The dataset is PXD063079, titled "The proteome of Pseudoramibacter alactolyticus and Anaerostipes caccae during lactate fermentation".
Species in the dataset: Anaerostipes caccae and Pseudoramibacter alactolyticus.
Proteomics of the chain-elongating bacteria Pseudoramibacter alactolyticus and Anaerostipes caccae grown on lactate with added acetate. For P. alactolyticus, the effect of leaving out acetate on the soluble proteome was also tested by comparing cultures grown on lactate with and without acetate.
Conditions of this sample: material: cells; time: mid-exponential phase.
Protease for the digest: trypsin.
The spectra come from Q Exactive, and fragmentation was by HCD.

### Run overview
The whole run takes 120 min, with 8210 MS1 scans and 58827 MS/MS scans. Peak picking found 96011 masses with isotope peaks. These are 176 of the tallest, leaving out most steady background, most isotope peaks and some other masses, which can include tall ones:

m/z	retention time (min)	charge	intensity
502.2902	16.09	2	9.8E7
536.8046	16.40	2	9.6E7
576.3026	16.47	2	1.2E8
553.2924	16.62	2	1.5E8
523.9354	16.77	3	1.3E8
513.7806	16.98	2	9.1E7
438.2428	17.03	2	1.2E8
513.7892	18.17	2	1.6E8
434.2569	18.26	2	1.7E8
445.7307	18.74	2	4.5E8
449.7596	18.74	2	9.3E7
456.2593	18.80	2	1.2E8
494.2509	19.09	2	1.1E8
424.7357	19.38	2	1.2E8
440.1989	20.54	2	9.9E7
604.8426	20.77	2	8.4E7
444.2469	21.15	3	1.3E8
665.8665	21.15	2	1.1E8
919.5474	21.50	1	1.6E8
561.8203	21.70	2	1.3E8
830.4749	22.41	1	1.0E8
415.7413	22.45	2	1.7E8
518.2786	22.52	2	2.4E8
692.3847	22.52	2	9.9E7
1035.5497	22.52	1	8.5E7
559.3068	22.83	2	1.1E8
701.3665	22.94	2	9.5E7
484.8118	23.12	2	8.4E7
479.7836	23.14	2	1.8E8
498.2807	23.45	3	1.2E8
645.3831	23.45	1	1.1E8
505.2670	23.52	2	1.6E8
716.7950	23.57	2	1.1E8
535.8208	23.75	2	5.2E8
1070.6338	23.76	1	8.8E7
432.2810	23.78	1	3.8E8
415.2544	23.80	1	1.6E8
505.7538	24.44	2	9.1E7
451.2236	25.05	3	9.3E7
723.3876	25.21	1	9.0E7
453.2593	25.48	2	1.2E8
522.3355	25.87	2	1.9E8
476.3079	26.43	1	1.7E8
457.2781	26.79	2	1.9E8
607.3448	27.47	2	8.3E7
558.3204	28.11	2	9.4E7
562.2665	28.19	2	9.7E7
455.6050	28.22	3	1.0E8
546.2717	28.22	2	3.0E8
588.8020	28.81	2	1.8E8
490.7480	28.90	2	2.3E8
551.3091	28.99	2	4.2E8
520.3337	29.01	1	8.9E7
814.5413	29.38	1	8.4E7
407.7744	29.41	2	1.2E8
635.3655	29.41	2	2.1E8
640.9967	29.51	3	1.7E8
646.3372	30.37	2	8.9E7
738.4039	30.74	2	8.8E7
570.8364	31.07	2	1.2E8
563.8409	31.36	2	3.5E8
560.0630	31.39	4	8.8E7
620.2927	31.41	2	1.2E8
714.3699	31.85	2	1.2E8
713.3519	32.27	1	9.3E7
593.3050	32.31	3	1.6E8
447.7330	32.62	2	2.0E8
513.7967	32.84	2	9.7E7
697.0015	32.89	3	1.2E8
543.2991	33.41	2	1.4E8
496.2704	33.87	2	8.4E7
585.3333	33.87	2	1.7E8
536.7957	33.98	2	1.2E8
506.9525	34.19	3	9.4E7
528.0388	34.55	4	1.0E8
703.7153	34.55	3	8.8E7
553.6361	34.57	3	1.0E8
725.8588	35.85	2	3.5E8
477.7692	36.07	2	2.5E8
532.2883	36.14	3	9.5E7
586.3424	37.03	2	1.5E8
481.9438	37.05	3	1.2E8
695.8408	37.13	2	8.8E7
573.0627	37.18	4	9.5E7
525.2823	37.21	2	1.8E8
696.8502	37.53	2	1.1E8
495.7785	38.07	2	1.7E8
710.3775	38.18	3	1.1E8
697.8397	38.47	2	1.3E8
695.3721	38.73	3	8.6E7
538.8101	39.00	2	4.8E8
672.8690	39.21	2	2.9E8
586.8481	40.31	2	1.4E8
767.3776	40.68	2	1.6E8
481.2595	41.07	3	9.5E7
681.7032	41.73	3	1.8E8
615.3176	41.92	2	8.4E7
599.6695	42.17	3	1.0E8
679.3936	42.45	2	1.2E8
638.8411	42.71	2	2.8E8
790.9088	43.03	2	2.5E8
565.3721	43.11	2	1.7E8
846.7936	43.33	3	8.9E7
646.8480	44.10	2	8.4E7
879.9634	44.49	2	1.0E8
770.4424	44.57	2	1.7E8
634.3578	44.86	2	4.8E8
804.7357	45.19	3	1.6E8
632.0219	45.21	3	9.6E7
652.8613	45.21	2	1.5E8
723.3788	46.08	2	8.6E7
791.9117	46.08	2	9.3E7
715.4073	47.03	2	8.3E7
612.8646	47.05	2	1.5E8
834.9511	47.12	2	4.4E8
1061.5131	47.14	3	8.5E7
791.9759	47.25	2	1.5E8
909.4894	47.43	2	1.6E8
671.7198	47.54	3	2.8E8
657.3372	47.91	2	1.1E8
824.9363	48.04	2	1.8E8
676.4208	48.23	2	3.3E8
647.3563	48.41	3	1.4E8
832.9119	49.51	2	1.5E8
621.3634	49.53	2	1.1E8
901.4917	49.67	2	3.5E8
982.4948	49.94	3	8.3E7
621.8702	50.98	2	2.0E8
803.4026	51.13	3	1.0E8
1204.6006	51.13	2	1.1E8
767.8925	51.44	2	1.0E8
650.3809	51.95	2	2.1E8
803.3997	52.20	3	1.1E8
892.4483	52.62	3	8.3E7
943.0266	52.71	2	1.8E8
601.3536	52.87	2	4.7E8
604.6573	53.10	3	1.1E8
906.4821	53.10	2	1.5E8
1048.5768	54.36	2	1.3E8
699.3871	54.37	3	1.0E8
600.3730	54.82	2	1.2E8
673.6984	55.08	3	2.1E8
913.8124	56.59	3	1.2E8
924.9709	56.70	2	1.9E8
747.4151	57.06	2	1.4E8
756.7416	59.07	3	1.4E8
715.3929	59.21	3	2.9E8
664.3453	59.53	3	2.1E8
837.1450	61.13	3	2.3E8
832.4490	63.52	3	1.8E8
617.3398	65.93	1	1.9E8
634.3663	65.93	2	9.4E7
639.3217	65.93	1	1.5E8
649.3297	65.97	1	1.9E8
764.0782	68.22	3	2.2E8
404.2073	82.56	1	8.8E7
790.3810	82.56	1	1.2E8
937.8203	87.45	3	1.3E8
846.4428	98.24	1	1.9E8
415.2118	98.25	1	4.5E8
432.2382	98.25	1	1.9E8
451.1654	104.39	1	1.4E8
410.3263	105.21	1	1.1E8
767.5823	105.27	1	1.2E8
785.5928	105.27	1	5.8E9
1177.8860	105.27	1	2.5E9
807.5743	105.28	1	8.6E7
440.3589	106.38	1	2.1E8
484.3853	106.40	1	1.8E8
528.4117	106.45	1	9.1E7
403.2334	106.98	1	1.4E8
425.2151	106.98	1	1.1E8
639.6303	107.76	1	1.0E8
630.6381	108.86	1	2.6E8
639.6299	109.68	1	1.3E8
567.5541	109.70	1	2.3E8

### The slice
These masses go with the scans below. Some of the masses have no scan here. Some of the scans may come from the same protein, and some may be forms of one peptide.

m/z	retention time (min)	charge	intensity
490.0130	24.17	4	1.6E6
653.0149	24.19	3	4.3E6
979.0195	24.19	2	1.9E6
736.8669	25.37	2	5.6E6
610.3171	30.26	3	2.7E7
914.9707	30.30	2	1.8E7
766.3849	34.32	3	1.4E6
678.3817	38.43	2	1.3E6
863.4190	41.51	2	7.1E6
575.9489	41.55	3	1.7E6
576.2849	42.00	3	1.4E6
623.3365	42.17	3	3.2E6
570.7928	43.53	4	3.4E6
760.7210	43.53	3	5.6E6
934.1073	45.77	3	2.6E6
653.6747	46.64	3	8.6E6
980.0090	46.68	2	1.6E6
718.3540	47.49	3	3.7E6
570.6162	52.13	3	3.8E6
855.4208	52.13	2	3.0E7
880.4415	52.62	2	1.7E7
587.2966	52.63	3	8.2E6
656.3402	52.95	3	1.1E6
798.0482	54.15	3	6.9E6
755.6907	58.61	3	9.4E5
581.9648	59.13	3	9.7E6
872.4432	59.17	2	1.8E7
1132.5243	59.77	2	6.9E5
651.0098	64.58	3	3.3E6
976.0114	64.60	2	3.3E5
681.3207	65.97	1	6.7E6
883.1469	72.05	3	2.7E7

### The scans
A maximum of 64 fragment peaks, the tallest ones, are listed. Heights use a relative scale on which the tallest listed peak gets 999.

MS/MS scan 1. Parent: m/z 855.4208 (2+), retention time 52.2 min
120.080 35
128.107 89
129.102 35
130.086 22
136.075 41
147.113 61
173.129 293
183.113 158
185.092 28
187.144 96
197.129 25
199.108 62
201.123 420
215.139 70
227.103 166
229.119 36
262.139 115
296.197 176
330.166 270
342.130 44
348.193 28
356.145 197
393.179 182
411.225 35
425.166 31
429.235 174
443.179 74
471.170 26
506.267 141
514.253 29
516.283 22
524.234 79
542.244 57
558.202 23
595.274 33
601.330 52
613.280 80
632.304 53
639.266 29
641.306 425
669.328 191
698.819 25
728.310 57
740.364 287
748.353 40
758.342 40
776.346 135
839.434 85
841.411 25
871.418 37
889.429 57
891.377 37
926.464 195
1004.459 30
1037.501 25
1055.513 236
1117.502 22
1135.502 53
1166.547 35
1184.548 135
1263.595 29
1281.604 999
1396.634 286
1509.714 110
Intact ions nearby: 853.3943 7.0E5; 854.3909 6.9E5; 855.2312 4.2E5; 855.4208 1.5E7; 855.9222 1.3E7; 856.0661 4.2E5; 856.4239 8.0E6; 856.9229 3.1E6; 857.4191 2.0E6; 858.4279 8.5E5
Rank 1: VTLDPEESVAYIMDK
Probability correct: 99%
Fragment matches: [(147.113, "y1 +K"), (262.139, "y2 +D"), (393.179, "y3 +M"), (506.267, "y4 +I"), (669.328, "y5 +Y"), (740.364, "y6 +A"), (839.434, "y7 +V"), (926.464, "y8 +S"), (1055.513, "y9 +E"), (1184.548, "y10 +E"), (1281.604, "y11 +P"), (641.306, "y11++"), (1396.634, "y12 +D"), (698.819, "y12++"), (1509.714, "y13 +L"), (201.123, "b2 +VT"), (429.235, "b4 +LD"), (129.102, "y1-H2O"), (130.086, "y1-NH3"), (1037.501, "y9-H2O"), (1166.547, "y10-H2O"), (1263.595, "y11-H2O"), (632.304, "y11-H2O++"), (183.113, "b2-H2O"), (296.197, "b3-H2O"), (411.225, "b4-H2O"), (173.129, "a2"), (187.144, "int(TL-CO)"), (197.129, "int(TL-H2O)"), (199.108, "int(PE-CO)"), (215.139, "int(TL)"), (227.103, "int(PE)"), (229.119, "int(LD)"), (330.166, "int(TLD)"), (342.130, "int(DPE)"), (348.193, "int(AYI)"), (356.145, "int(PEE)"), (443.179, "int(PEES)"), (471.170, "int(DPEE)"), (542.244, "int(PEESV)"), (613.280, "int(PEESVA)"), (136.075, "imm Y")]

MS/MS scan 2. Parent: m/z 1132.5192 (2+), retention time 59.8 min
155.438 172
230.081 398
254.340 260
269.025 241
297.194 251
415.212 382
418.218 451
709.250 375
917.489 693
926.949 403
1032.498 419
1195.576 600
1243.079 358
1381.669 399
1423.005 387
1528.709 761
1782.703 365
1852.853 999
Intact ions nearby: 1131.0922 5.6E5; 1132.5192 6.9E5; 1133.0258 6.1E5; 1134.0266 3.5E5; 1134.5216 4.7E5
Rank 1: YM[Oxidation]TPGGIFDAYDAEVTVWGR
Probability correct: 90%
Fragment matches: [(418.218, "y3 +WGR"), (917.489, "y8"), (1032.498, "y9 +D"), (1195.576, "y10 +Y"), (1528.709, "y13 +FDA"), (1852.853, "y17"), (926.949, "y17++")]

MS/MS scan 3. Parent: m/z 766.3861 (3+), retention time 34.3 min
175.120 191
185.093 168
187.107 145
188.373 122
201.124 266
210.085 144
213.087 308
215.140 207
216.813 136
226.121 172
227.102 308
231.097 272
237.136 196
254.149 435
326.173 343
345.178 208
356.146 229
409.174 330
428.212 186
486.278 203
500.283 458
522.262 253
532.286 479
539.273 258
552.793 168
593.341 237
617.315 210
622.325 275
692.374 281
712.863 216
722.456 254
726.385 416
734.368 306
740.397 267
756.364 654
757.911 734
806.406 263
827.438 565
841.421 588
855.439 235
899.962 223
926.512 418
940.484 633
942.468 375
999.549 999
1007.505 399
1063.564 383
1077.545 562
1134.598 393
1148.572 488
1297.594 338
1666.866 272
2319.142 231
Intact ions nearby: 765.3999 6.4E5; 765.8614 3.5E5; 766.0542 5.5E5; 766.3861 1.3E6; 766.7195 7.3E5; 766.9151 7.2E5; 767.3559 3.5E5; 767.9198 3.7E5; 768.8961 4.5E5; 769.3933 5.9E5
Rank 1: KGAGEKVTLDPEESVAYIM[Oxidation]DK at M+1
Probability correct: 90%
Fragment matches: [(409.174, "y3 +M[Oxidation]DK"), (522.262, "y4 +I"), (756.364, "y6 +AY"), (855.439, "y7 +V"), (428.212, "y7++"), (942.468, "y8 +S"), (1297.594, "y11 +PEE"), (999.549, "b10"), (500.283, "b10++"), (806.406, "b16++"), (345.178, "y3-CH4SO"), (1007.505, "y9-CH4SO"), (1148.572, "precursor++"), (326.173, "int(LDP)"), (356.146, "int(PEE)")]

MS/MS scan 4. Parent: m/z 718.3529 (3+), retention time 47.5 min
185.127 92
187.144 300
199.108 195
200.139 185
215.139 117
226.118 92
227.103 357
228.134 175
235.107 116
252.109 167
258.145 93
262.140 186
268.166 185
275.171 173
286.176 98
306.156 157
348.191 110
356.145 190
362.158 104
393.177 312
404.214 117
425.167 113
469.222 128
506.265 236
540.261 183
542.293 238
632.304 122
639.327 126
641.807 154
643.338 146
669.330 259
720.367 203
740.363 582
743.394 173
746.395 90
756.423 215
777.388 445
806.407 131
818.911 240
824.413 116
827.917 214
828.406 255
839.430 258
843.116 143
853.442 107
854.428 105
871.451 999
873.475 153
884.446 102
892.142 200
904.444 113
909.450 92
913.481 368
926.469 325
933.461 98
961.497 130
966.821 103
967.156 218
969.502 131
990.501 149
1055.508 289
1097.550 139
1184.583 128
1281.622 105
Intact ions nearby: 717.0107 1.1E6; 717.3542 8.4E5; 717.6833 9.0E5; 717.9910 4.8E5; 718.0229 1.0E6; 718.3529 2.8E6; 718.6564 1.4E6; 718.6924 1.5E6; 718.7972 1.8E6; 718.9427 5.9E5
Rank 1: GAGEKVTLDPEESVAYIMDK at M+1
Probability correct: 99%
Fragment matches: [(262.140, "y2 +DK"), (393.177, "y3 +M"), (506.265, "y4 +I"), (669.330, "y5 +Y"), (740.363, "y6 +A"), (839.430, "y7 +V"), (926.469, "y8 +S"), (1055.508, "y9 +E"), (1281.622, "y11 +PE"), (542.293, "b6"), (643.338, "b7 +T"), (756.423, "b8 +L"), (871.451, "b9 +D"), (1097.550, "b11 +PE"), (909.450, "y8-NH3"), (632.304, "y11-H2O++"), (853.442, "b9-H2O"), (854.428, "b9-NH3"), (258.145, "int(SVA)"), (348.191, "int(AYI)"), (356.145, "int(PEE)")]

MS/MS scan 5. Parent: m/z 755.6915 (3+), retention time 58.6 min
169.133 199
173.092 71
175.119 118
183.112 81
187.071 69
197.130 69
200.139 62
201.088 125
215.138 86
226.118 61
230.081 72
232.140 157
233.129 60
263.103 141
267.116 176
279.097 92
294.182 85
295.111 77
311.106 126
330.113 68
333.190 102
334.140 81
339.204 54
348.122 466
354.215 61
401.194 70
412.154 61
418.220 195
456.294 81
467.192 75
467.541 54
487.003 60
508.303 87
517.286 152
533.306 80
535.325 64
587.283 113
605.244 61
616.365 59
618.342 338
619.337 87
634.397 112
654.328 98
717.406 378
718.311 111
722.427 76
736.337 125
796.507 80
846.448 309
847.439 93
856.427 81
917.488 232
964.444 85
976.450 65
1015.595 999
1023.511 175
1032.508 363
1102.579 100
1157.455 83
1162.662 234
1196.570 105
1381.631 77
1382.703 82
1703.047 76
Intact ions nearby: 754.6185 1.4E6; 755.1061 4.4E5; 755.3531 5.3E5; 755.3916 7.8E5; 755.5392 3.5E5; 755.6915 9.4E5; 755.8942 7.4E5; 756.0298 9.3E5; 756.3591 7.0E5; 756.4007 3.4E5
Rank 1: YM[Oxidation]TPGGIFDAYDAEVTVWGR at M+1
Probability correct: 85%
Fragment matches: [(175.119, "y1 +R"), (232.140, "y2 +G"), (418.220, "y3 +W"), (517.286, "y4 +V"), (618.342, "y5 +T"), (717.406, "y6 +V"), (846.448, "y7 +E"), (917.488, "y8 +A"), (1032.508, "y9 +D"), (1381.631, "y12 +DAY"), (311.106, "b2 +YM[Oxidation]"), (412.154, "b3 +T"), (736.337, "b7"), (401.194, "y3-NH3"), (605.244, "b6-H2O"), (718.311, "b7-H2O"), (334.140, "int(FDA)"), (587.283, "int(PGGIFD)")]

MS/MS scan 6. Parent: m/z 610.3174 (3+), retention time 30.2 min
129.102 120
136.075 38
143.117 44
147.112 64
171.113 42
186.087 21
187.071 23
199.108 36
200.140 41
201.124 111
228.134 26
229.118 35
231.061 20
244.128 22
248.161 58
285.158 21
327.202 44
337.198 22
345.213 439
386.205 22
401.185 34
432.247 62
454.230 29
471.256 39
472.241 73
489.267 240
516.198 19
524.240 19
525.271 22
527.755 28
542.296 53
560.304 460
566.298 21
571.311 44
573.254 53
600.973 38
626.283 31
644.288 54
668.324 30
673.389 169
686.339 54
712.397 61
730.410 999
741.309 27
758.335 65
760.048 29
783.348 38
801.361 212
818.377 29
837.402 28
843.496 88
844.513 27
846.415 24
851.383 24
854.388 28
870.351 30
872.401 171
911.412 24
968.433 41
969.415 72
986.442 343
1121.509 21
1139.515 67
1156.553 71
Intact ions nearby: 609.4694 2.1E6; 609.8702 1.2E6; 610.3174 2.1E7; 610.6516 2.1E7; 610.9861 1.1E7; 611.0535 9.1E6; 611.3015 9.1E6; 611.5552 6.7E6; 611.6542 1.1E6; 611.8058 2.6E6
Rank 1: DLKDVDDANIGLAGSPTK
Probability correct: 99%
Fragment matches: [(147.112, "y1 +K"), (248.161, "y2 +T"), (345.213, "y3 +P"), (432.247, "y4 +S"), (489.267, "y5 +G"), (560.304, "y6 +A"), (673.389, "y7 +L"), (337.198, "y7++"), (730.410, "y8 +G"), (843.496, "y9 +I"), (229.118, "b2 +DL"), (472.241, "b4 +KD"), (571.311, "b5 +V"), (686.339, "b6 +D"), (801.361, "b7 +D"), (401.185, "b7++"), (872.401, "b8 +A"), (986.442, "b9 +N"), (1156.553, "b11 +IG"), (129.102, "y1-H2O"), (327.202, "y3-H2O"), (471.256, "y5-H2O"), (542.296, "y6-H2O"), (712.397, "y8-H2O"), (454.230, "b4-H2O"), (668.324, "b6-H2O"), (783.348, "b7-H2O"), (854.388, "b8-H2O"), (968.433, "b9-H2O"), (969.415, "b9-NH3"), (1139.515, "b11-NH3"), (201.124, "a2"), (143.117, "int(IG-CO)"), (171.113, "int(IG)"), (186.087, "int(AN)"), (187.071, "int(DA)"), (199.108, "int(PT)"), (200.140, "int(NI-CO)"), (228.134, "int(NI)"), (231.061, "int(DD)"), (244.128, "int(KD)"), (285.158, "int(NIG)")]

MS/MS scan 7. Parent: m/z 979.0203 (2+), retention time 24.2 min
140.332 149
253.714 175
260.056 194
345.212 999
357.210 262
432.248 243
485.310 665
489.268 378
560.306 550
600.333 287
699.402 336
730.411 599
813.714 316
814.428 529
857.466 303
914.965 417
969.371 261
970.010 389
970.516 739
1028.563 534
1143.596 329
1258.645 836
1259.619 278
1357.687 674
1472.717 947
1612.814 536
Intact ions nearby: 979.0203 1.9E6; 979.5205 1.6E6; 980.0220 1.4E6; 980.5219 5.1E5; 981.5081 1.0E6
Against scan 6, the neutral mass is about 128.10 Da heavier. The peaks in common include that scan's y3, y4, y5, y6 and y8. Shifted by that mass: that scan's b2 to 357.210 (b3 here), b4 to 600.333 (b5 here), b5 to 699.402 (b6 here), b6 to 814.428 (b7 here).
Rank 1: KDLKDVDDANIGLAGSPTK
Probability correct: 99%
Fragment matches: [(345.212, "y3 +PTK"), (432.248, "y4 +S"), (489.268, "y5 +G"), (560.306, "y6 +A"), (730.411, "y8 +GL"), (1028.563, "y11 +ANI"), (1143.596, "y12 +D"), (1258.645, "y13 +D"), (1357.687, "y14 +V"), (1472.717, "y15 +D"), (857.466, "y17++ +LK"), (914.965, "y18++ +D"), (357.210, "b3 +KDL"), (485.310, "b4 +K"), (600.333, "b5 +D"), (699.402, "b6 +V"), (814.428, "b7 +D"), (1612.814, "b16"), (970.010, "precursor-H2O++"), (970.516, "precursor-NH3++")]

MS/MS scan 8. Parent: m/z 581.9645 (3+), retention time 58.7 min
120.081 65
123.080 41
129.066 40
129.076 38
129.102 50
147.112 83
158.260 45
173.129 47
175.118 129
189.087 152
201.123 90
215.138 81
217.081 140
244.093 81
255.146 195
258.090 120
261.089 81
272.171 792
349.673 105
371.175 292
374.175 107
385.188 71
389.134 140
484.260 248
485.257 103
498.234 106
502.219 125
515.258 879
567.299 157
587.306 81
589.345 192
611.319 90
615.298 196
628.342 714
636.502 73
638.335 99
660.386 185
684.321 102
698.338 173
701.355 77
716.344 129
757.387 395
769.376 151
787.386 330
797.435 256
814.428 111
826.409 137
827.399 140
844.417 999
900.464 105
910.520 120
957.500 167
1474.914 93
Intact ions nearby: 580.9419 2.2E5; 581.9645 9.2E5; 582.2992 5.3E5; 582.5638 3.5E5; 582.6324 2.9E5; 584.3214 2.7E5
Rank 1: MPC[Carbamidomethyl]LITALSELNEPR
Probability correct: 99%
Fragment matches: [(175.118, "y1 +R"), (272.171, "y2 +P"), (515.258, "y4 +NE"), (628.342, "y5 +L"), (757.387, "y6 +E"), (844.417, "y7 +S"), (957.500, "y8 +L"), (389.134, "b3 +MPC[Carbamidomethyl]"), (502.219, "b4 +L"), (615.298, "b5 +I"), (716.344, "b6 +T"), (787.386, "b7 +A"), (900.464, "b8 +L"), (255.146, "y2-NH3"), (498.234, "y4-NH3"), (611.319, "y5-NH3"), (826.409, "y7-H2O"), (827.399, "y7-NH3"), (698.338, "b6-H2O"), (769.376, "b7-H2O"), (587.306, "a5"), (173.129, "int(LS-CO)"), (189.087, "int(SE-CO)"), (201.123, "int(LS)"), (215.138, "int(IT)"), (217.081, "int(SE)"), (244.093, "int(NE)"), (258.090, "int(PC[Carbamidomethyl])"), (371.175, "int(PC[Carbamidomethyl]L)"), (484.260, "int(PC[Carbamidomethyl]LI)")]

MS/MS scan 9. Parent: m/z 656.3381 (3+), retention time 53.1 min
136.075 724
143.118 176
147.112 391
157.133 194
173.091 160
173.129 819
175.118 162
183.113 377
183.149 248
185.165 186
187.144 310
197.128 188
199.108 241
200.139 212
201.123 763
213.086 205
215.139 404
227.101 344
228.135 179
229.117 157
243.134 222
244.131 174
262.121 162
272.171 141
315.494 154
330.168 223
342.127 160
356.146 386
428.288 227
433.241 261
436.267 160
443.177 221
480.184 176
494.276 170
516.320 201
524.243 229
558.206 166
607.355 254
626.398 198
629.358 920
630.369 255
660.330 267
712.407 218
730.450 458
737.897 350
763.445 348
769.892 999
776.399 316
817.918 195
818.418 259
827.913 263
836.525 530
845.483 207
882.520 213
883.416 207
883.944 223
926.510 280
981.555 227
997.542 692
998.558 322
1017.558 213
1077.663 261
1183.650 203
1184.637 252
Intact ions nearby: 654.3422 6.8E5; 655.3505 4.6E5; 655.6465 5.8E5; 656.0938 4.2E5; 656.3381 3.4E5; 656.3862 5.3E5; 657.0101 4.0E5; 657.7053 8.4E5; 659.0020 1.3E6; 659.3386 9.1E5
Relative to scan 1, the neutral mass is about 257.17 Da heavier. Shared peaks include scan 1's b2 and y1. Shifted by that mass, divided by the ion's charge: that scan's y4 to 763.445 (y6 here), y5 to 926.510 (y7 here), y6 to 997.542 (y8 here), y8 to 1183.650 (y10 here), y11++ to 769.892 (y13++ here).
Rank 1: VTLDPEESVAYIM[Oxidation]DKLK
Probability correct: 90%
Fragment matches: [(147.112, "y1 +K"), (763.445, "y6"), (926.510, "y7 +Y"), (997.542, "y8 +A"), (1183.650, "y10 +SV"), (769.892, "y13++ +PEE"), (883.944, "y15++ +LD"), (201.123, "b2 +VT"), (737.897, "y13-CH4SO++"), (183.113, "b2-H2O"), (173.129, "a2"), (330.168, "int(TLD)"), (356.146, "int(PEE)"), (443.177, "int(PEES)"), (136.075, "imm Y")]

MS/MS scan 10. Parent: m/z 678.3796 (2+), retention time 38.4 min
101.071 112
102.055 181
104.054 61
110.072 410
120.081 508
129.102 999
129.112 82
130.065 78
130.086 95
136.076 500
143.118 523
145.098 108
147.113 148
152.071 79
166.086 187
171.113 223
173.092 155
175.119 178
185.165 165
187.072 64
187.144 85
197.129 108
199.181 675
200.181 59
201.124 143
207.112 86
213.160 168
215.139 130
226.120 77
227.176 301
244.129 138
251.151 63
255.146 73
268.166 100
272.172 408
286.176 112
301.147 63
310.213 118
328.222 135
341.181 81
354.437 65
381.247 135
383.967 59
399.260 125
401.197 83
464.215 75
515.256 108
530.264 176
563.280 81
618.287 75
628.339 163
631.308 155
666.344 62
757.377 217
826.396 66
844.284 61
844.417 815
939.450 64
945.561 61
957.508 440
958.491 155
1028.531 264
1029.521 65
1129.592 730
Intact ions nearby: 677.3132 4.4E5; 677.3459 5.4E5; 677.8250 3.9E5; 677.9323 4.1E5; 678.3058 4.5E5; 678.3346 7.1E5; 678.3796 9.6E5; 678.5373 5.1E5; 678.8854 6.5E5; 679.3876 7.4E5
Compared with scan 8, this peptide measures about 388.13 Da lighter. Shared peaks include scan 8's y1, y2, y4, y5, y6, y7 and y8. Shifted by that mass: scan 8's b5 to 227.176 (b2 here), b6 to 328.222 (b3 here), b7 to 399.260 (b4 here).
Rank 1: LITALSELNEPR
Probability correct: 99%
Fragment matches: [(175.119, "y1 +R"), (272.172, "y2 +P"), (515.256, "y4 +NE"), (628.339, "y5 +L"), (757.377, "y6 +E"), (844.417, "y7 +S"), (957.508, "y8 +L"), (1028.531, "y9 +A"), (1129.592, "y10 +T"), (227.176, "b2 +LI"), (328.222, "b3 +T"), (399.260, "b4 +A"), (255.146, "y2-NH3"), (826.396, "y7-H2O"), (310.213, "b3-H2O"), (381.247, "b4-H2O"), (199.181, "a2"), (145.098, "int(TA-CO)"), (173.092, "int(TA)"), (187.144, "int(IT-CO)"), (197.129, "int(IT-H2O)"), (201.124, "int(LS)"), (215.139, "int(IT)"), (268.166, "int(ITA-H2O)"), (286.176, "int(ITA)"), (102.055, "imm E"), (129.112, "imm R")]

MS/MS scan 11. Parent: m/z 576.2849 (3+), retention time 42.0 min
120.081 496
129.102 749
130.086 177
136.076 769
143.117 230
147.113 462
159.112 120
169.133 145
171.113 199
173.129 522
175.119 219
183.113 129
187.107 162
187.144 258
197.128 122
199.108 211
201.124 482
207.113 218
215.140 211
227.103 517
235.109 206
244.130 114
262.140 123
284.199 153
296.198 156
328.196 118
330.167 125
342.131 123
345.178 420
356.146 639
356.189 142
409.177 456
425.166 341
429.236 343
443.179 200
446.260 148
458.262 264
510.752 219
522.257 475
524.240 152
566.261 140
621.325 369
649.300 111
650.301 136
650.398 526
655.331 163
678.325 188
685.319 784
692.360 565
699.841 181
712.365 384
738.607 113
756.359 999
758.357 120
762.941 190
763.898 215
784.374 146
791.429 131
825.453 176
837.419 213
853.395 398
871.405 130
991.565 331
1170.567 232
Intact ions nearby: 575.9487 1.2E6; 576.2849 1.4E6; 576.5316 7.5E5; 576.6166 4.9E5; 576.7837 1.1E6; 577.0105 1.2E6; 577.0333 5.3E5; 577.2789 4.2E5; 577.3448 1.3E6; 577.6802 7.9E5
Rank 1: VTLDPEESVAYIM[Oxidation]DK at M+1
Probability correct: 99%
Fragment matches: [(147.113, "y1 +K"), (262.140, "y2 +D"), (409.177, "y3 +M[Oxidation]"), (522.257, "y4 +I"), (685.319, "y5 +Y"), (756.359, "y6 +A"), (649.300, "y11++"), (201.124, "b2 +VT"), (429.236, "b4 +LD"), (655.331, "b6 +PE"), (784.374, "b7 +E"), (871.405, "b8 +S"), (129.102, "y1-H2O"), (130.086, "y1-NH3"), (244.130, "y2-H2O"), (345.178, "y3-CH4SO"), (458.262, "y4-CH4SO"), (621.325, "y5-CH4SO"), (692.360, "y6-CH4SO"), (791.429, "y7-CH4SO"), (837.419, "y7-H2O"), (183.113, "b2-H2O"), (296.198, "b3-H2O"), (853.395, "b8-H2O"), (173.129, "a2"), (330.167, "int(TLD)"), (342.131, "int(DPE)"), (356.146, "int(PEE)"), (443.179, "int(PEES)"), (136.076, "imm Y")]

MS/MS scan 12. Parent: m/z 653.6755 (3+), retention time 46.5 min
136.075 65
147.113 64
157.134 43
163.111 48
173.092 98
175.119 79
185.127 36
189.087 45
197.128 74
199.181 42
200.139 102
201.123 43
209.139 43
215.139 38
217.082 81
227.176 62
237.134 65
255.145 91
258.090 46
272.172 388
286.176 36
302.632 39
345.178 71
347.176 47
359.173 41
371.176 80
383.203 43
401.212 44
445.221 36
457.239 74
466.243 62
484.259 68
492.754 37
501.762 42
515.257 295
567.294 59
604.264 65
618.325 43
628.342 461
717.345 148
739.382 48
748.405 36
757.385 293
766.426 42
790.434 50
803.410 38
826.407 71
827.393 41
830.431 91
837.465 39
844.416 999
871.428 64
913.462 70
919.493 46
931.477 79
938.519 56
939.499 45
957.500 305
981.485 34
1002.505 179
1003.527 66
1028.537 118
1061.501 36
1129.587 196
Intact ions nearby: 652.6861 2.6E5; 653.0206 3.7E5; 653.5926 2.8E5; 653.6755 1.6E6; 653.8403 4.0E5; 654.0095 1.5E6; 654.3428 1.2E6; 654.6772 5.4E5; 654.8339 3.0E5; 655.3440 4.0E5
Against scan 8, the neutral mass is about 215.13 Da heavier. The peaks in common include scan 8's y1, y2, y4, y5, y6, y7 and y8. Moved by the same mass: scan 8's b3 to 604.264 (b5 here), b4 to 717.345 (b6 here), b5 to 830.431 (b7 here), b6 to 931.477 (b8 here), b7 to 1002.505 (b9 here).
Rank 1: AKM[Oxidation]PC[Carbamidomethyl]LITALSELNEPR
Probability correct: 99%
Fragment matches: [(175.119, "y1 +R"), (272.172, "y2 +P"), (401.212, "y3 +E"), (515.257, "y4 +N"), (628.342, "y5 +L"), (757.385, "y6 +E"), (844.416, "y7 +S"), (957.500, "y8 +L"), (1028.537, "y9 +A"), (1129.587, "y10 +T"), (200.139, "b2 +AK"), (347.176, "b3 +M[Oxidation]"), (604.264, "b5 +PC[Carbamidomethyl]"), (302.632, "b5++"), (717.345, "b6 +L"), (359.173, "b6++"), (830.431, "b7 +I"), (931.477, "b8 +T"), (466.243, "b8++"), (1002.505, "b9 +A"), (501.762, "b9++"), (255.145, "y2-NH3"), (383.203, "y3-H2O"), (739.382, "y6-H2O"), (826.407, "y7-H2O"), (827.393, "y7-NH3"), (939.499, "y8-H2O"), (871.428, "y15-H2O++"), (766.426, "b7-CH4SO"), (913.462, "b8-H2O"), (457.239, "b8-H2O++"), (938.519, "b9-CH4SO"), (492.754, "b9-H2O++"), (157.134, "int(AL-CO)"), (173.092, "int(TA)"), (185.127, "int(AL)"), (189.087, "int(SE-CO)"), (197.128, "int(IT-H2O)"), (199.181, "int(LI-CO)"), (201.123, "int(LS)"), (215.139, "int(IT)"), (217.082, "int(SE)"), (227.176, "int(LI)"), (258.090, "int(PC[Carbamidomethyl])"), (286.176, "int(ITA)"), (371.176, "int(PC[Carbamidomethyl]L)"), (484.259, "int(PC[Carbamidomethyl]LI)")]

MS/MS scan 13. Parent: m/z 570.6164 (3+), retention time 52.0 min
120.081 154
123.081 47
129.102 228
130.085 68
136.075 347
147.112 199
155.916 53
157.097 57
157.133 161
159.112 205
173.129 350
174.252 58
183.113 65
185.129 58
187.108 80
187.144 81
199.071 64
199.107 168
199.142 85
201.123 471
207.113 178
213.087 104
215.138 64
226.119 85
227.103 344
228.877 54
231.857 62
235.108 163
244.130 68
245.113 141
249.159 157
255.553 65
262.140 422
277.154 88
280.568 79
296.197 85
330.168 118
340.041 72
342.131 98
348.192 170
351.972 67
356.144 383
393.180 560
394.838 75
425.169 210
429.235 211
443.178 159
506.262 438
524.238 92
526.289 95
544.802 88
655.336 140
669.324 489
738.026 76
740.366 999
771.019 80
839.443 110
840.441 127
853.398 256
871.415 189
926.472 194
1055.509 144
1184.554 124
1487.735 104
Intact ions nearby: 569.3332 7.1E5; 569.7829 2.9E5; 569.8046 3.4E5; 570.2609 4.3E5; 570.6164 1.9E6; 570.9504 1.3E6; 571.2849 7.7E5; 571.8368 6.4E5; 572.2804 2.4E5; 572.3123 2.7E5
Same neutral mass as scan 1, in a different charge state and at about the same time. The peaks in common include scan 1's y3, y4, y5, y6, y7, y8, y9 and y10.
Rank 1: VTLDPEESVAYIMDK
Probability correct: 99%
Fragment matches: [(147.112, "y1 +K"), (262.140, "y2 +D"), (393.180, "y3 +M"), (506.262, "y4 +I"), (669.324, "y5 +Y"), (740.366, "y6 +A"), (839.443, "y7 +V"), (926.472, "y8 +S"), (1055.509, "y9 +E"), (1184.554, "y10 +E"), (201.123, "b2 +VT"), (429.235, "b4 +LD"), (526.289, "b5 +P"), (655.336, "b6 +E"), (871.415, "b8 +ES"), (129.102, "y1-H2O"), (130.085, "y1-NH3"), (244.130, "y2-H2O"), (245.113, "y2-NH3"), (183.113, "b2-H2O"), (296.197, "b3-H2O"), (853.398, "b8-H2O"), (173.129, "a2"), (159.112, "int(SV-CO)"), (187.108, "int(SV)"), (187.144, "int(TL-CO)"), (199.107, "int(PE-CO)"), (207.113, "int(AY-CO)"), (213.087, "int(DP)"), (215.138, "int(TL)"), (227.103, "int(PE)"), (235.108, "int(AY)"), (249.159, "int(YI-CO)"), (277.154, "int(YI)"), (330.168, "int(TLD)"), (342.131, "int(DPE)"), (348.192, "int(AYI)"), (356.144, "int(PEE)"), (443.178, "int(PEES)"), (136.075, "imm Y")]

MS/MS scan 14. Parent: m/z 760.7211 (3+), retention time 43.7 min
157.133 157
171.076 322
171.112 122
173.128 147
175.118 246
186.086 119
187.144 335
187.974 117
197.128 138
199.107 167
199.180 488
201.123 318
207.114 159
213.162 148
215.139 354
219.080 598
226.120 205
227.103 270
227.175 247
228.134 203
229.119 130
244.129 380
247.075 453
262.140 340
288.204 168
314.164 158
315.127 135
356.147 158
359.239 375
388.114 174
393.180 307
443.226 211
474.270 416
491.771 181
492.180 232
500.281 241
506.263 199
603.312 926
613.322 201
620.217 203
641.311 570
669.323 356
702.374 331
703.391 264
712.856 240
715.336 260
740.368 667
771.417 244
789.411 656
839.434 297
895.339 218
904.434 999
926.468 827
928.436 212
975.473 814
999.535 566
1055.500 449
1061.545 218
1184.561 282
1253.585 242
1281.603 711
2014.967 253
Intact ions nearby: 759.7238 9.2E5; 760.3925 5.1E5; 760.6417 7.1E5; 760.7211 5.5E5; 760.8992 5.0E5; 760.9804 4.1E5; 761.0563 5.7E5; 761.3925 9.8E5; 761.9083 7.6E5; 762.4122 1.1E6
Against scan 13, the neutral mass is about 570.31 Da heavier. Recurring here: scan 13's y3, y4, y5, y6, y7, y8, y9 and y10. Moved by the same mass: that scan's b4 to 999.535 (b10 here).
Rank 1: KGAGEKVTLDPEESVAYIMDK
Probability correct: 99%
Fragment matches: [(262.140, "y2 +DK"), (393.180, "y3 +M"), (506.263, "y4 +I"), (669.323, "y5 +Y"), (740.368, "y6 +A"), (839.434, "y7 +V"), (926.468, "y8 +S"), (1055.500, "y9 +E"), (1184.561, "y10 +E"), (1281.603, "y11 +P"), (641.311, "y11++"), (443.226, "b5"), (999.535, "b10"), (500.281, "b10++"), (613.322, "b12++ +PE"), (244.129, "y2-H2O"), (975.473, "y17-NH3++"), (491.771, "b10-NH3++"), (712.856, "b14-NH3++"), (186.086, "int(GAG)"), (356.147, "int(PEE)")]

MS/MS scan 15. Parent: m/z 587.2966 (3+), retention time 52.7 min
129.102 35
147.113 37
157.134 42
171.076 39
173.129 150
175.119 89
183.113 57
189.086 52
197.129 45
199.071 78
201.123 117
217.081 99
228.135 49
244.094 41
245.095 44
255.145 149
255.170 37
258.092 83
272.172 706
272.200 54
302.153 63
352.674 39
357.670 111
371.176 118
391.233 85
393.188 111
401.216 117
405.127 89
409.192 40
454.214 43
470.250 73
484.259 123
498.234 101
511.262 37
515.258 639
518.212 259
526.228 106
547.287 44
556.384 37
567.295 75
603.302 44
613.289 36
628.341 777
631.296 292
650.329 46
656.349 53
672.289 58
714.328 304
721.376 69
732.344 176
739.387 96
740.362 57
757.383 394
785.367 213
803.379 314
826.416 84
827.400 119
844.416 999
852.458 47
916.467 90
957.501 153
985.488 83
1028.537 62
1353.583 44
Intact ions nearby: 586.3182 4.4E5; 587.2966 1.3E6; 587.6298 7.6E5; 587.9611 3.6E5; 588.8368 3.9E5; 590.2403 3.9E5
Compared with scan 8, this peptide measures about 16.00 Da heavier. Shared peaks include scan 8's y1, y2, y4, y5, y6, y7 and y8. Shifted by that mass: scan 8's b3 to 405.127, b4 to 518.212, b5 to 631.296, b6 to 732.344, b7 to 803.379.
Rank 1: M[Oxidation]PC[Carbamidomethyl]LITALSELNEPR
Probability correct: 99%
Fragment matches: [(175.119, "y1 +R"), (272.172, "y2 +P"), (401.216, "y3 +E"), (515.258, "y4 +N"), (628.341, "y5 +L"), (757.383, "y6 +E"), (844.416, "y7 +S"), (957.501, "y8 +L"), (1028.537, "y9 +A"), (245.095, "b2 +M[Oxidation]P"), (405.127, "b3 +C[Carbamidomethyl]"), (518.212, "b4 +L"), (631.296, "b5 +I"), (732.344, "b6 +T"), (803.379, "b7 +A"), (916.467, "b8 +L"), (255.145, "y2-NH3"), (498.234, "y4-NH3"), (740.362, "y6-NH3"), (470.250, "y8-H2O++"), (454.214, "b4-CH4SO"), (567.295, "b5-CH4SO"), (613.289, "b5-H2O"), (714.328, "b6-H2O"), (785.367, "b7-H2O"), (985.488, "b9-H2O"), (603.302, "a5"), (173.129, "int(LS-CO)"), (183.113, "int(LS-H2O)"), (189.086, "int(SE-CO)"), (199.071, "int(SE-H2O)"), (201.123, "int(LS)"), (217.081, "int(SE)"), (228.135, "int(LN)"), (244.094, "int(NE)"), (258.092, "int(PC[Carbamidomethyl])"), (371.176, "int(PC[Carbamidomethyl]L)"), (484.259, "int(PC[Carbamidomethyl]LI)"), (656.349, "int(PC[Carbamidomethyl]LITA)")]

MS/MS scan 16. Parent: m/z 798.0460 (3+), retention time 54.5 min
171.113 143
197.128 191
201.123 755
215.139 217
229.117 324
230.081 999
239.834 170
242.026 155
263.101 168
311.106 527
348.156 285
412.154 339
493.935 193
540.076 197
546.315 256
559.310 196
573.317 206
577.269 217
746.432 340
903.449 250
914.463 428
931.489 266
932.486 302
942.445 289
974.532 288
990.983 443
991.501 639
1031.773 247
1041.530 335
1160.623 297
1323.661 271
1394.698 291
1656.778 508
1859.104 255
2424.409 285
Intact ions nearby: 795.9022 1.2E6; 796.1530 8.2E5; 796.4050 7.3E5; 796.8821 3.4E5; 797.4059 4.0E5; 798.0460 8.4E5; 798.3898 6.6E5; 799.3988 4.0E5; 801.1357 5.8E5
Against scan 2, the neutral mass is about 128.09 Da heavier. Moved by the same mass, divided by the ion's charge: scan 2's y3 to 546.315 (y4 here), y10 to 1323.661 (y11 here), y13 to 1656.778 (y14 here), y17++ to 990.983 (y18++ here).
Rank 1: YM[Oxidation]TPGGIFDAYDAEVTVWGRK
Probability correct: 90%
Fragment matches: [(546.315, "y4"), (746.432, "y6 +TV"), (974.532, "y8 +EV"), (1160.623, "y10 +DA"), (1323.661, "y11 +Y"), (1394.698, "y12 +A"), (1656.778, "y14 +FD"), (990.983, "y18++"), (1041.530, "y19++ +T"), (311.106, "b2 +YM[Oxidation]"), (412.154, "b3 +T"), (348.156, "b3-CH4SO")]

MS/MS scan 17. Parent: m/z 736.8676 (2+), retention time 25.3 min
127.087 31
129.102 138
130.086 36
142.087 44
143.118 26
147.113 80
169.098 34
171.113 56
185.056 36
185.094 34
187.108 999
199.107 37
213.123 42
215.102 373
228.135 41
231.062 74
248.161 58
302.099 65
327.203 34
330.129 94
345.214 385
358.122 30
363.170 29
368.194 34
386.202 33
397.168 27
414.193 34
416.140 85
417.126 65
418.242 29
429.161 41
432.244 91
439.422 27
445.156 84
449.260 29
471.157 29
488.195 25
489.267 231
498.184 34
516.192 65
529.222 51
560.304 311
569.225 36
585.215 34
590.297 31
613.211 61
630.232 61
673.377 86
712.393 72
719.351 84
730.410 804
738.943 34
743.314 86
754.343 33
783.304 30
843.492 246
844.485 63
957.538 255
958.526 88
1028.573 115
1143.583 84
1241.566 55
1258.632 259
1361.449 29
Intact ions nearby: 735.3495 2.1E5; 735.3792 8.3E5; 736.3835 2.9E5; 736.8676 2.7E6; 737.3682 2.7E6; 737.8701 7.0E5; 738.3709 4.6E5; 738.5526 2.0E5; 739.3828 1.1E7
Compared with scan 6, the neutral mass is about 356.21 Da lighter. Shared peaks include scan 6's y1, y2, y3, y4, y5, y6, y8 and y9. Shifted by that mass: that scan's b5 to 215.102 (b2 here), b6 to 330.129 (b3 here), b7 to 445.156 (b4 here), b8 to 516.192 (b5 here), b9 to 630.232 (b6 here).
Rank 1: DVDDANIGLAGSPTK
Probability correct: 99%
Fragment matches: [(147.113, "y1 +K"), (248.161, "y2 +T"), (345.214, "y3 +P"), (432.244, "y4 +S"), (489.267, "y5 +G"), (560.304, "y6 +A"), (730.410, "y8 +GL"), (843.492, "y9 +I"), (957.538, "y10 +N"), (1028.573, "y11 +A"), (1258.632, "y13 +DD"), (215.102, "b2 +DV"), (330.129, "b3 +D"), (445.156, "b4 +D"), (516.192, "b5 +A"), (630.232, "b6 +N"), (743.314, "b7 +I"), (129.102, "y1-H2O"), (130.086, "y1-NH3"), (327.203, "y3-H2O"), (712.393, "y8-H2O"), (498.184, "b5-H2O"), (613.211, "b6-NH3"), (187.108, "a2"), (488.195, "a5"), (143.118, "int(IG-CO)"), (171.113, "int(IG)"), (185.094, "int(SP)"), (199.107, "int(PT)"), (228.135, "int(NI)"), (231.062, "int(DD)"), (302.099, "int(DDA)"), (416.140, "int(DDAN)")]

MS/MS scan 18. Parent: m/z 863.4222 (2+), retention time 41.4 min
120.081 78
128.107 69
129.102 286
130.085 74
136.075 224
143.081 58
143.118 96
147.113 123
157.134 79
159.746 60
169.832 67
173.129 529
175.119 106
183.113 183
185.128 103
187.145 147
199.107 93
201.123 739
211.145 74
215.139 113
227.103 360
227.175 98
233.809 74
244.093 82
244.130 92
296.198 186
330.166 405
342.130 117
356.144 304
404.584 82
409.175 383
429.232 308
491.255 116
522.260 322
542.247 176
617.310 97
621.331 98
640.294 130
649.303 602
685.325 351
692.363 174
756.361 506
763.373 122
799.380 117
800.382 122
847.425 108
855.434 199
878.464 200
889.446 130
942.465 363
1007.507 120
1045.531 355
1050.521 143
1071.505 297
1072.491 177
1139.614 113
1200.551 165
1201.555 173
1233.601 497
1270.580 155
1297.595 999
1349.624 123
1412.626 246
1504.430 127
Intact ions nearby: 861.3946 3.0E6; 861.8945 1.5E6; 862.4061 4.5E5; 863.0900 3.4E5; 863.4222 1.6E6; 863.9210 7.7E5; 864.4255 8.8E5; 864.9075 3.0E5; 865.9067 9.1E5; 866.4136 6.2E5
Compared with scan 13, this peptide measures about 16.00 Da heavier. Shared peaks include that scan's b2, b4 and y1. Shifted by that mass: that scan's y3 to 409.175, y4 to 522.260, y5 to 685.325, y6 to 756.361, y7 to 855.434.
Rank 1: VTLDPEESVAYIM[Oxidation]DK
Probability correct: 99%
Fragment matches: [(147.113, "y1 +K"), (409.175, "y3 +M[Oxidation]D"), (522.260, "y4 +I"), (685.325, "y5 +Y"), (756.361, "y6 +A"), (855.434, "y7 +V"), (942.465, "y8 +S"), (1071.505, "y9 +E"), (1200.551, "y10 +E"), (1297.595, "y11 +P"), (649.303, "y11++"), (1412.626, "y12 +D"), (201.123, "b2 +VT"), (429.232, "b4 +LD"), (129.102, "y1-H2O"), (130.085, "y1-NH3"), (244.130, "y2-H2O"), (692.363, "y6-CH4SO"), (878.464, "y8-CH4SO"), (1007.507, "y9-CH4SO"), (1233.601, "y11-CH4SO"), (640.294, "y11-H2O++"), (183.113, "b2-H2O"), (296.198, "b3-H2O"), (173.129, "a2"), (187.145, "int(TL-CO)"), (199.107, "int(PE-CO)"), (215.139, "int(TL)"), (227.103, "int(PE)"), (330.166, "int(TLD)"), (342.130, "int(DPE)"), (356.144, "int(PEE)"), (542.247, "int(PEESV)"), (136.075, "imm Y"), (1201.555, "y10 13C")]

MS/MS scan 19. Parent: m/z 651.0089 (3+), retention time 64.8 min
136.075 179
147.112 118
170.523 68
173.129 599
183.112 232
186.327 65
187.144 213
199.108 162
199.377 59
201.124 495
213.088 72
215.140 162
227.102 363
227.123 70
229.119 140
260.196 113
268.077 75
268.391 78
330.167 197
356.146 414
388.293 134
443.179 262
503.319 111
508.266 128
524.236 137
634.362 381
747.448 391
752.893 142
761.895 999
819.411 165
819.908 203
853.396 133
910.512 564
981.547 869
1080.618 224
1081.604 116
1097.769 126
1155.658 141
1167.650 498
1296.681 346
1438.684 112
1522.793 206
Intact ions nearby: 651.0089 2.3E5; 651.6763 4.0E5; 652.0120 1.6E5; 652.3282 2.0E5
Against scan 9, this peptide measures about 15.99 Da lighter. The peaks in common include scan 9's b2 and y1. Moved by the same mass, divided by the ion's charge: that scan's y6 to 747.448, y7 to 910.512, y8 to 981.547, y10 to 1167.650, y13++ to 761.895.
Rank 1: VTLDPEESVAYIMDKLK
Probability correct: 99%
Fragment matches: [(147.112, "y1 +K"), (260.196, "y2 +L"), (388.293, "y3 +K"), (503.319, "y4 +D"), (634.362, "y5 +M"), (747.448, "y6 +I"), (910.512, "y7 +Y"), (981.547, "y8 +A"), (1080.618, "y9 +V"), (1167.650, "y10 +S"), (1296.681, "y11 +E"), (1522.793, "y13 +PE"), (761.895, "y13++"), (819.411, "y14++ +D"), (201.124, "b2 +VT"), (752.893, "y13-H2O++"), (183.112, "b2-H2O"), (853.396, "b8-H2O"), (173.129, "a2"), (187.144, "int(TL-CO)"), (199.108, "int(PE-CO)"), (213.088, "int(DP)"), (215.140, "int(TL)"), (227.102, "int(PE)"), (229.119, "int(LD)"), (330.167, "int(TLD)"), (356.146, "int(PEE)"), (443.179, "int(PEES)"), (136.075, "imm Y"), (819.908, "y14++ 13C")]

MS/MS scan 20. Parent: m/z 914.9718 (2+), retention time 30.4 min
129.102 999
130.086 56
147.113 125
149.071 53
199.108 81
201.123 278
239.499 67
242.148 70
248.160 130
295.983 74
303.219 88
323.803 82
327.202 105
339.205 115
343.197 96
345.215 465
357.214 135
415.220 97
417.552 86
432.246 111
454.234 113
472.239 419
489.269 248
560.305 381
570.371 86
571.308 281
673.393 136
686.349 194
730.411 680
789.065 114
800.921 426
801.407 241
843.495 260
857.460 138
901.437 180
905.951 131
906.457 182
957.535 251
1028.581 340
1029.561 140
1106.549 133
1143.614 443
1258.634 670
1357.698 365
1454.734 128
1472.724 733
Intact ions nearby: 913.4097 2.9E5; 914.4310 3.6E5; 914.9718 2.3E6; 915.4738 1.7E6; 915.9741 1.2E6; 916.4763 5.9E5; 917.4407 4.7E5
Same neutral mass as scan 6, at another charge and at about the same time. The peaks in common include scan 6's y2, y3, y4, y5, y6, y7, y8 and y9.
Rank 1: DLKDVDDANIGLAGSPTK
Probability correct: 99%
Fragment matches: [(147.113, "y1 +K"), (248.160, "y2 +T"), (345.215, "y3 +P"), (432.246, "y4 +S"), (489.269, "y5 +G"), (560.305, "y6 +A"), (673.393, "y7 +L"), (730.411, "y8 +G"), (843.495, "y9 +I"), (957.535, "y10 +N"), (1028.581, "y11 +A"), (1143.614, "y12 +D"), (1258.634, "y13 +D"), (1357.698, "y14 +V"), (1472.724, "y15 +D"), (800.921, "y16++ +K"), (857.460, "y17++ +L"), (357.214, "b3 +DLK"), (472.239, "b4 +D"), (571.308, "b5 +V"), (686.349, "b6 +D"), (129.102, "y1-H2O"), (130.086, "y1-NH3"), (327.202, "y3-H2O"), (415.220, "y4-NH3"), (1454.734, "y15-H2O"), (339.205, "b3-H2O"), (454.234, "b4-H2O"), (201.123, "a2"), (905.951, "precursor-H2O++"), (906.457, "precursor-NH3++"), (199.108, "int(PT)"), (242.148, "int(GLA)"), (343.197, "int(KDV)")]

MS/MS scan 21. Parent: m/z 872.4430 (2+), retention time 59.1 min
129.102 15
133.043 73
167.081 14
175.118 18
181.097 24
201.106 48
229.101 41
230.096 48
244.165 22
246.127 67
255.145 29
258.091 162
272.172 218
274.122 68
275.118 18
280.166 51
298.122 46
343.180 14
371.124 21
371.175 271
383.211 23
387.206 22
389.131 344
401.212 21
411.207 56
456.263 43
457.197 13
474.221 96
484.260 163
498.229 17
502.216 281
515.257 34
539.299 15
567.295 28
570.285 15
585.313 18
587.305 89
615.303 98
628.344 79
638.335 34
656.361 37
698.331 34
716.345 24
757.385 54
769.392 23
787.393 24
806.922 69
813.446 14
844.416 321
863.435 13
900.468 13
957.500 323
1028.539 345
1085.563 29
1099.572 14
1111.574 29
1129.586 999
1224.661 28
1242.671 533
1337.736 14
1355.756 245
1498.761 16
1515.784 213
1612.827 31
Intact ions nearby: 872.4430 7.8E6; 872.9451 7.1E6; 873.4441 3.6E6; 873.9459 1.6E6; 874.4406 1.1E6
The same neutral mass as scan 8, in a different charge state and at about the same time. The peaks in common include scan 8's b8, y1, y2, y4, y5, y6, y7 and y8.
Rank 1: MPC[Carbamidomethyl]LITALSELNEPR
Probability correct: 99%
Fragment matches: [(175.118, "y1 +R"), (272.172, "y2 +P"), (401.212, "y3 +E"), (515.257, "y4 +N"), (628.344, "y5 +L"), (757.385, "y6 +E"), (844.416, "y7 +S"), (957.500, "y8 +L"), (1028.539, "y9 +A"), (1129.586, "y10 +T"), (1242.671, "y11 +I"), (1355.756, "y12 +L"), (1515.784, "y13 +C[Carbamidomethyl]"), (1612.827, "y14 +P"), (806.922, "y14++"), (229.101, "b2 +MP"), (389.131, "b3 +C[Carbamidomethyl]"), (502.216, "b4 +L"), (615.303, "b5 +I"), (716.345, "b6 +T"), (900.468, "b8 +AL"), (255.145, "y2-NH3"), (498.229, "y4-NH3"), (1111.574, "y10-H2O"), (1224.661, "y11-H2O"), (1337.736, "y12-H2O"), (1498.761, "y13-NH3"), (371.124, "b3-H2O"), (698.331, "b6-H2O"), (201.106, "a2"), (474.221, "a4"), (587.305, "a5"), (863.435, "precursor-H2O++"), (230.096, "int(PC[Carbamidomethyl]-CO)"), (246.127, "int(C[Carbamidomethyl]L-CO)"), (258.091, "int(PC[Carbamidomethyl])"), (274.122, "int(C[Carbamidomethyl]L)"), (371.175, "int(PC[Carbamidomethyl]L)"), (387.206, "int(C[Carbamidomethyl]LI)"), (484.260, "int(PC[Carbamidomethyl]LI)"), (133.043, "imm C(cam)")]

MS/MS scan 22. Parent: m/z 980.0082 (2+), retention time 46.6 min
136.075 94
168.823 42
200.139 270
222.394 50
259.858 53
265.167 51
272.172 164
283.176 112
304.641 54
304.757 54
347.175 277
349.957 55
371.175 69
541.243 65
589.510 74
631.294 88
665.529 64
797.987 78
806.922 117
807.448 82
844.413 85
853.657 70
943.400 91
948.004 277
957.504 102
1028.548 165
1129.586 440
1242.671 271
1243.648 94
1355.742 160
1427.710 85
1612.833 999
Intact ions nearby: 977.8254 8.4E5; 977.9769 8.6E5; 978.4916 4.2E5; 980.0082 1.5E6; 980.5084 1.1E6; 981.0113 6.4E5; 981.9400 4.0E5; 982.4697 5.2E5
The same neutral mass as scan 12, in a different charge state and at about the same time. The peaks in common include scan 12's b2, b3, y2, y7, y8 and y10.
Rank 1: AKM[Oxidation]PC[Carbamidomethyl]LITALSELNEPR
Probability correct: 99%
Fragment matches: [(272.172, "y2 +PR"), (844.413, "y7"), (957.504, "y8 +L"), (1129.586, "y10 +TA"), (1242.671, "y11 +I"), (1355.742, "y12 +L"), (1612.833, "y14 +PC[Carbamidomethyl]"), (806.922, "y14++"), (200.139, "b2 +AK"), (347.175, "b3 +M[Oxidation]"), (283.176, "b3-CH4SO"), (948.004, "precursor-CH4SO++"), (371.175, "int(PC[Carbamidomethyl]L)")]

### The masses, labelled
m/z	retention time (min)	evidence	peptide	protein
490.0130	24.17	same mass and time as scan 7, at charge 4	KDLKDVDDANIGLAGSPTK	Electron transfer flavoprotein small subunit (B0M9N0)
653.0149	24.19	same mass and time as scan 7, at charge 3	KDLKDVDDANIGLAGSPTK	Electron transfer flavoprotein small subunit (B0M9N0)
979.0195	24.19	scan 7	KDLKDVDDANIGLAGSPTK	Electron transfer flavoprotein small subunit (B0M9N0)
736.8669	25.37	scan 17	DVDDANIGLAGSPTK	Electron transfer flavoprotein small subunit (B0M9N0)
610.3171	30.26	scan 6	DLKDVDDANIGLAGSPTK	Electron transfer flavoprotein small subunit (B0M9N0)
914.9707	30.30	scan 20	DLKDVDDANIGLAGSPTK	Electron transfer flavoprotein small subunit (B0M9N0)
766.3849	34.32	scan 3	KGAGEKVTLDPEESVAYIM[Oxidation]DK at M+1	Electron transfer flavoprotein small subunit (B0M9N0)
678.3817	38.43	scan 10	LITALSELNEPR	Electron transfer flavoprotein small subunit (B0M9N0)
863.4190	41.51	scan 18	VTLDPEESVAYIM[Oxidation]DK	Electron transfer flavoprotein small subunit (B0M9N0)
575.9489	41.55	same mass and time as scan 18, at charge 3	VTLDPEESVAYIM[Oxidation]DK	Electron transfer flavoprotein small subunit (B0M9N0)
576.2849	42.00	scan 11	VTLDPEESVAYIM[Oxidation]DK at M+1	Electron transfer flavoprotein small subunit (B0M9N0)
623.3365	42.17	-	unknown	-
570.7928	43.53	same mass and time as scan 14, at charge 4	KGAGEKVTLDPEESVAYIMDK	Electron transfer flavoprotein small subunit (B0M9N0)
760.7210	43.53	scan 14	KGAGEKVTLDPEESVAYIMDK	Electron transfer flavoprotein small subunit (B0M9N0)
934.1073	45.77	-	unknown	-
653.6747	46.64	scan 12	AKM[Oxidation]PC[Carbamidomethyl]LITALSELNEPR	Electron transfer flavoprotein small subunit (B0M9N0)
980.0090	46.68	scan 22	AKM[Oxidation]PC[Carbamidomethyl]LITALSELNEPR	Electron transfer flavoprotein small subunit (B0M9N0)
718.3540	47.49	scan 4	GAGEKVTLDPEESVAYIMDK at M+1	Electron transfer flavoprotein small subunit (B0M9N0)
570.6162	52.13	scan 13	VTLDPEESVAYIMDK	Electron transfer flavoprotein small subunit (B0M9N0)
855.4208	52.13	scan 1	VTLDPEESVAYIMDK	Electron transfer flavoprotein small subunit (B0M9N0)
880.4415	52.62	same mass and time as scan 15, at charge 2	M[Oxidation]PC[Carbamidomethyl]LITALSELNEPR	Electron transfer flavoprotein small subunit (B0M9N0)
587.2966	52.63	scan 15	M[Oxidation]PC[Carbamidomethyl]LITALSELNEPR	Electron transfer flavoprotein small subunit (B0M9N0)
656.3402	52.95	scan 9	VTLDPEESVAYIM[Oxidation]DKLK	Electron transfer flavoprotein small subunit (B0M9N0)
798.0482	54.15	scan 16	YM[Oxidation]TPGGIFDAYDAEVTVWGRK	Electron transfer flavoprotein small subunit (B0M9N0)
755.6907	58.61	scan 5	YM[Oxidation]TPGGIFDAYDAEVTVWGR at M+1	Electron transfer flavoprotein small subunit (B0M9N0)
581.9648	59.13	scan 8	MPC[Carbamidomethyl]LITALSELNEPR	Electron transfer flavoprotein small subunit (B0M9N0)
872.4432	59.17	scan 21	MPC[Carbamidomethyl]LITALSELNEPR	Electron transfer flavoprotein small subunit (B0M9N0)
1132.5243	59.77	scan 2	YM[Oxidation]TPGGIFDAYDAEVTVWGR	Electron transfer flavoprotein small subunit (B0M9N0)
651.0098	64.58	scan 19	VTLDPEESVAYIMDKLK	Electron transfer flavoprotein small subunit (B0M9N0)
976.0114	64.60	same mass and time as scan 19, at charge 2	VTLDPEESVAYIMDKLK	Electron transfer flavoprotein small subunit (B0M9N0)
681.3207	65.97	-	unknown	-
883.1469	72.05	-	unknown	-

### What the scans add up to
- Scans 1, 2, 3, 4, 5, 6, 7, 8, 9, 10, 11, 12, 13, 14, 15, 16, 17, 18, 19, 20, 21 and 22: 12 peptides of Electron transfer flavoprotein small subunit (ANACAC_00252, B0M9N0, Anaerostipes caccae). These scans cover residues 168-223 and 233-255 of its 260 residues.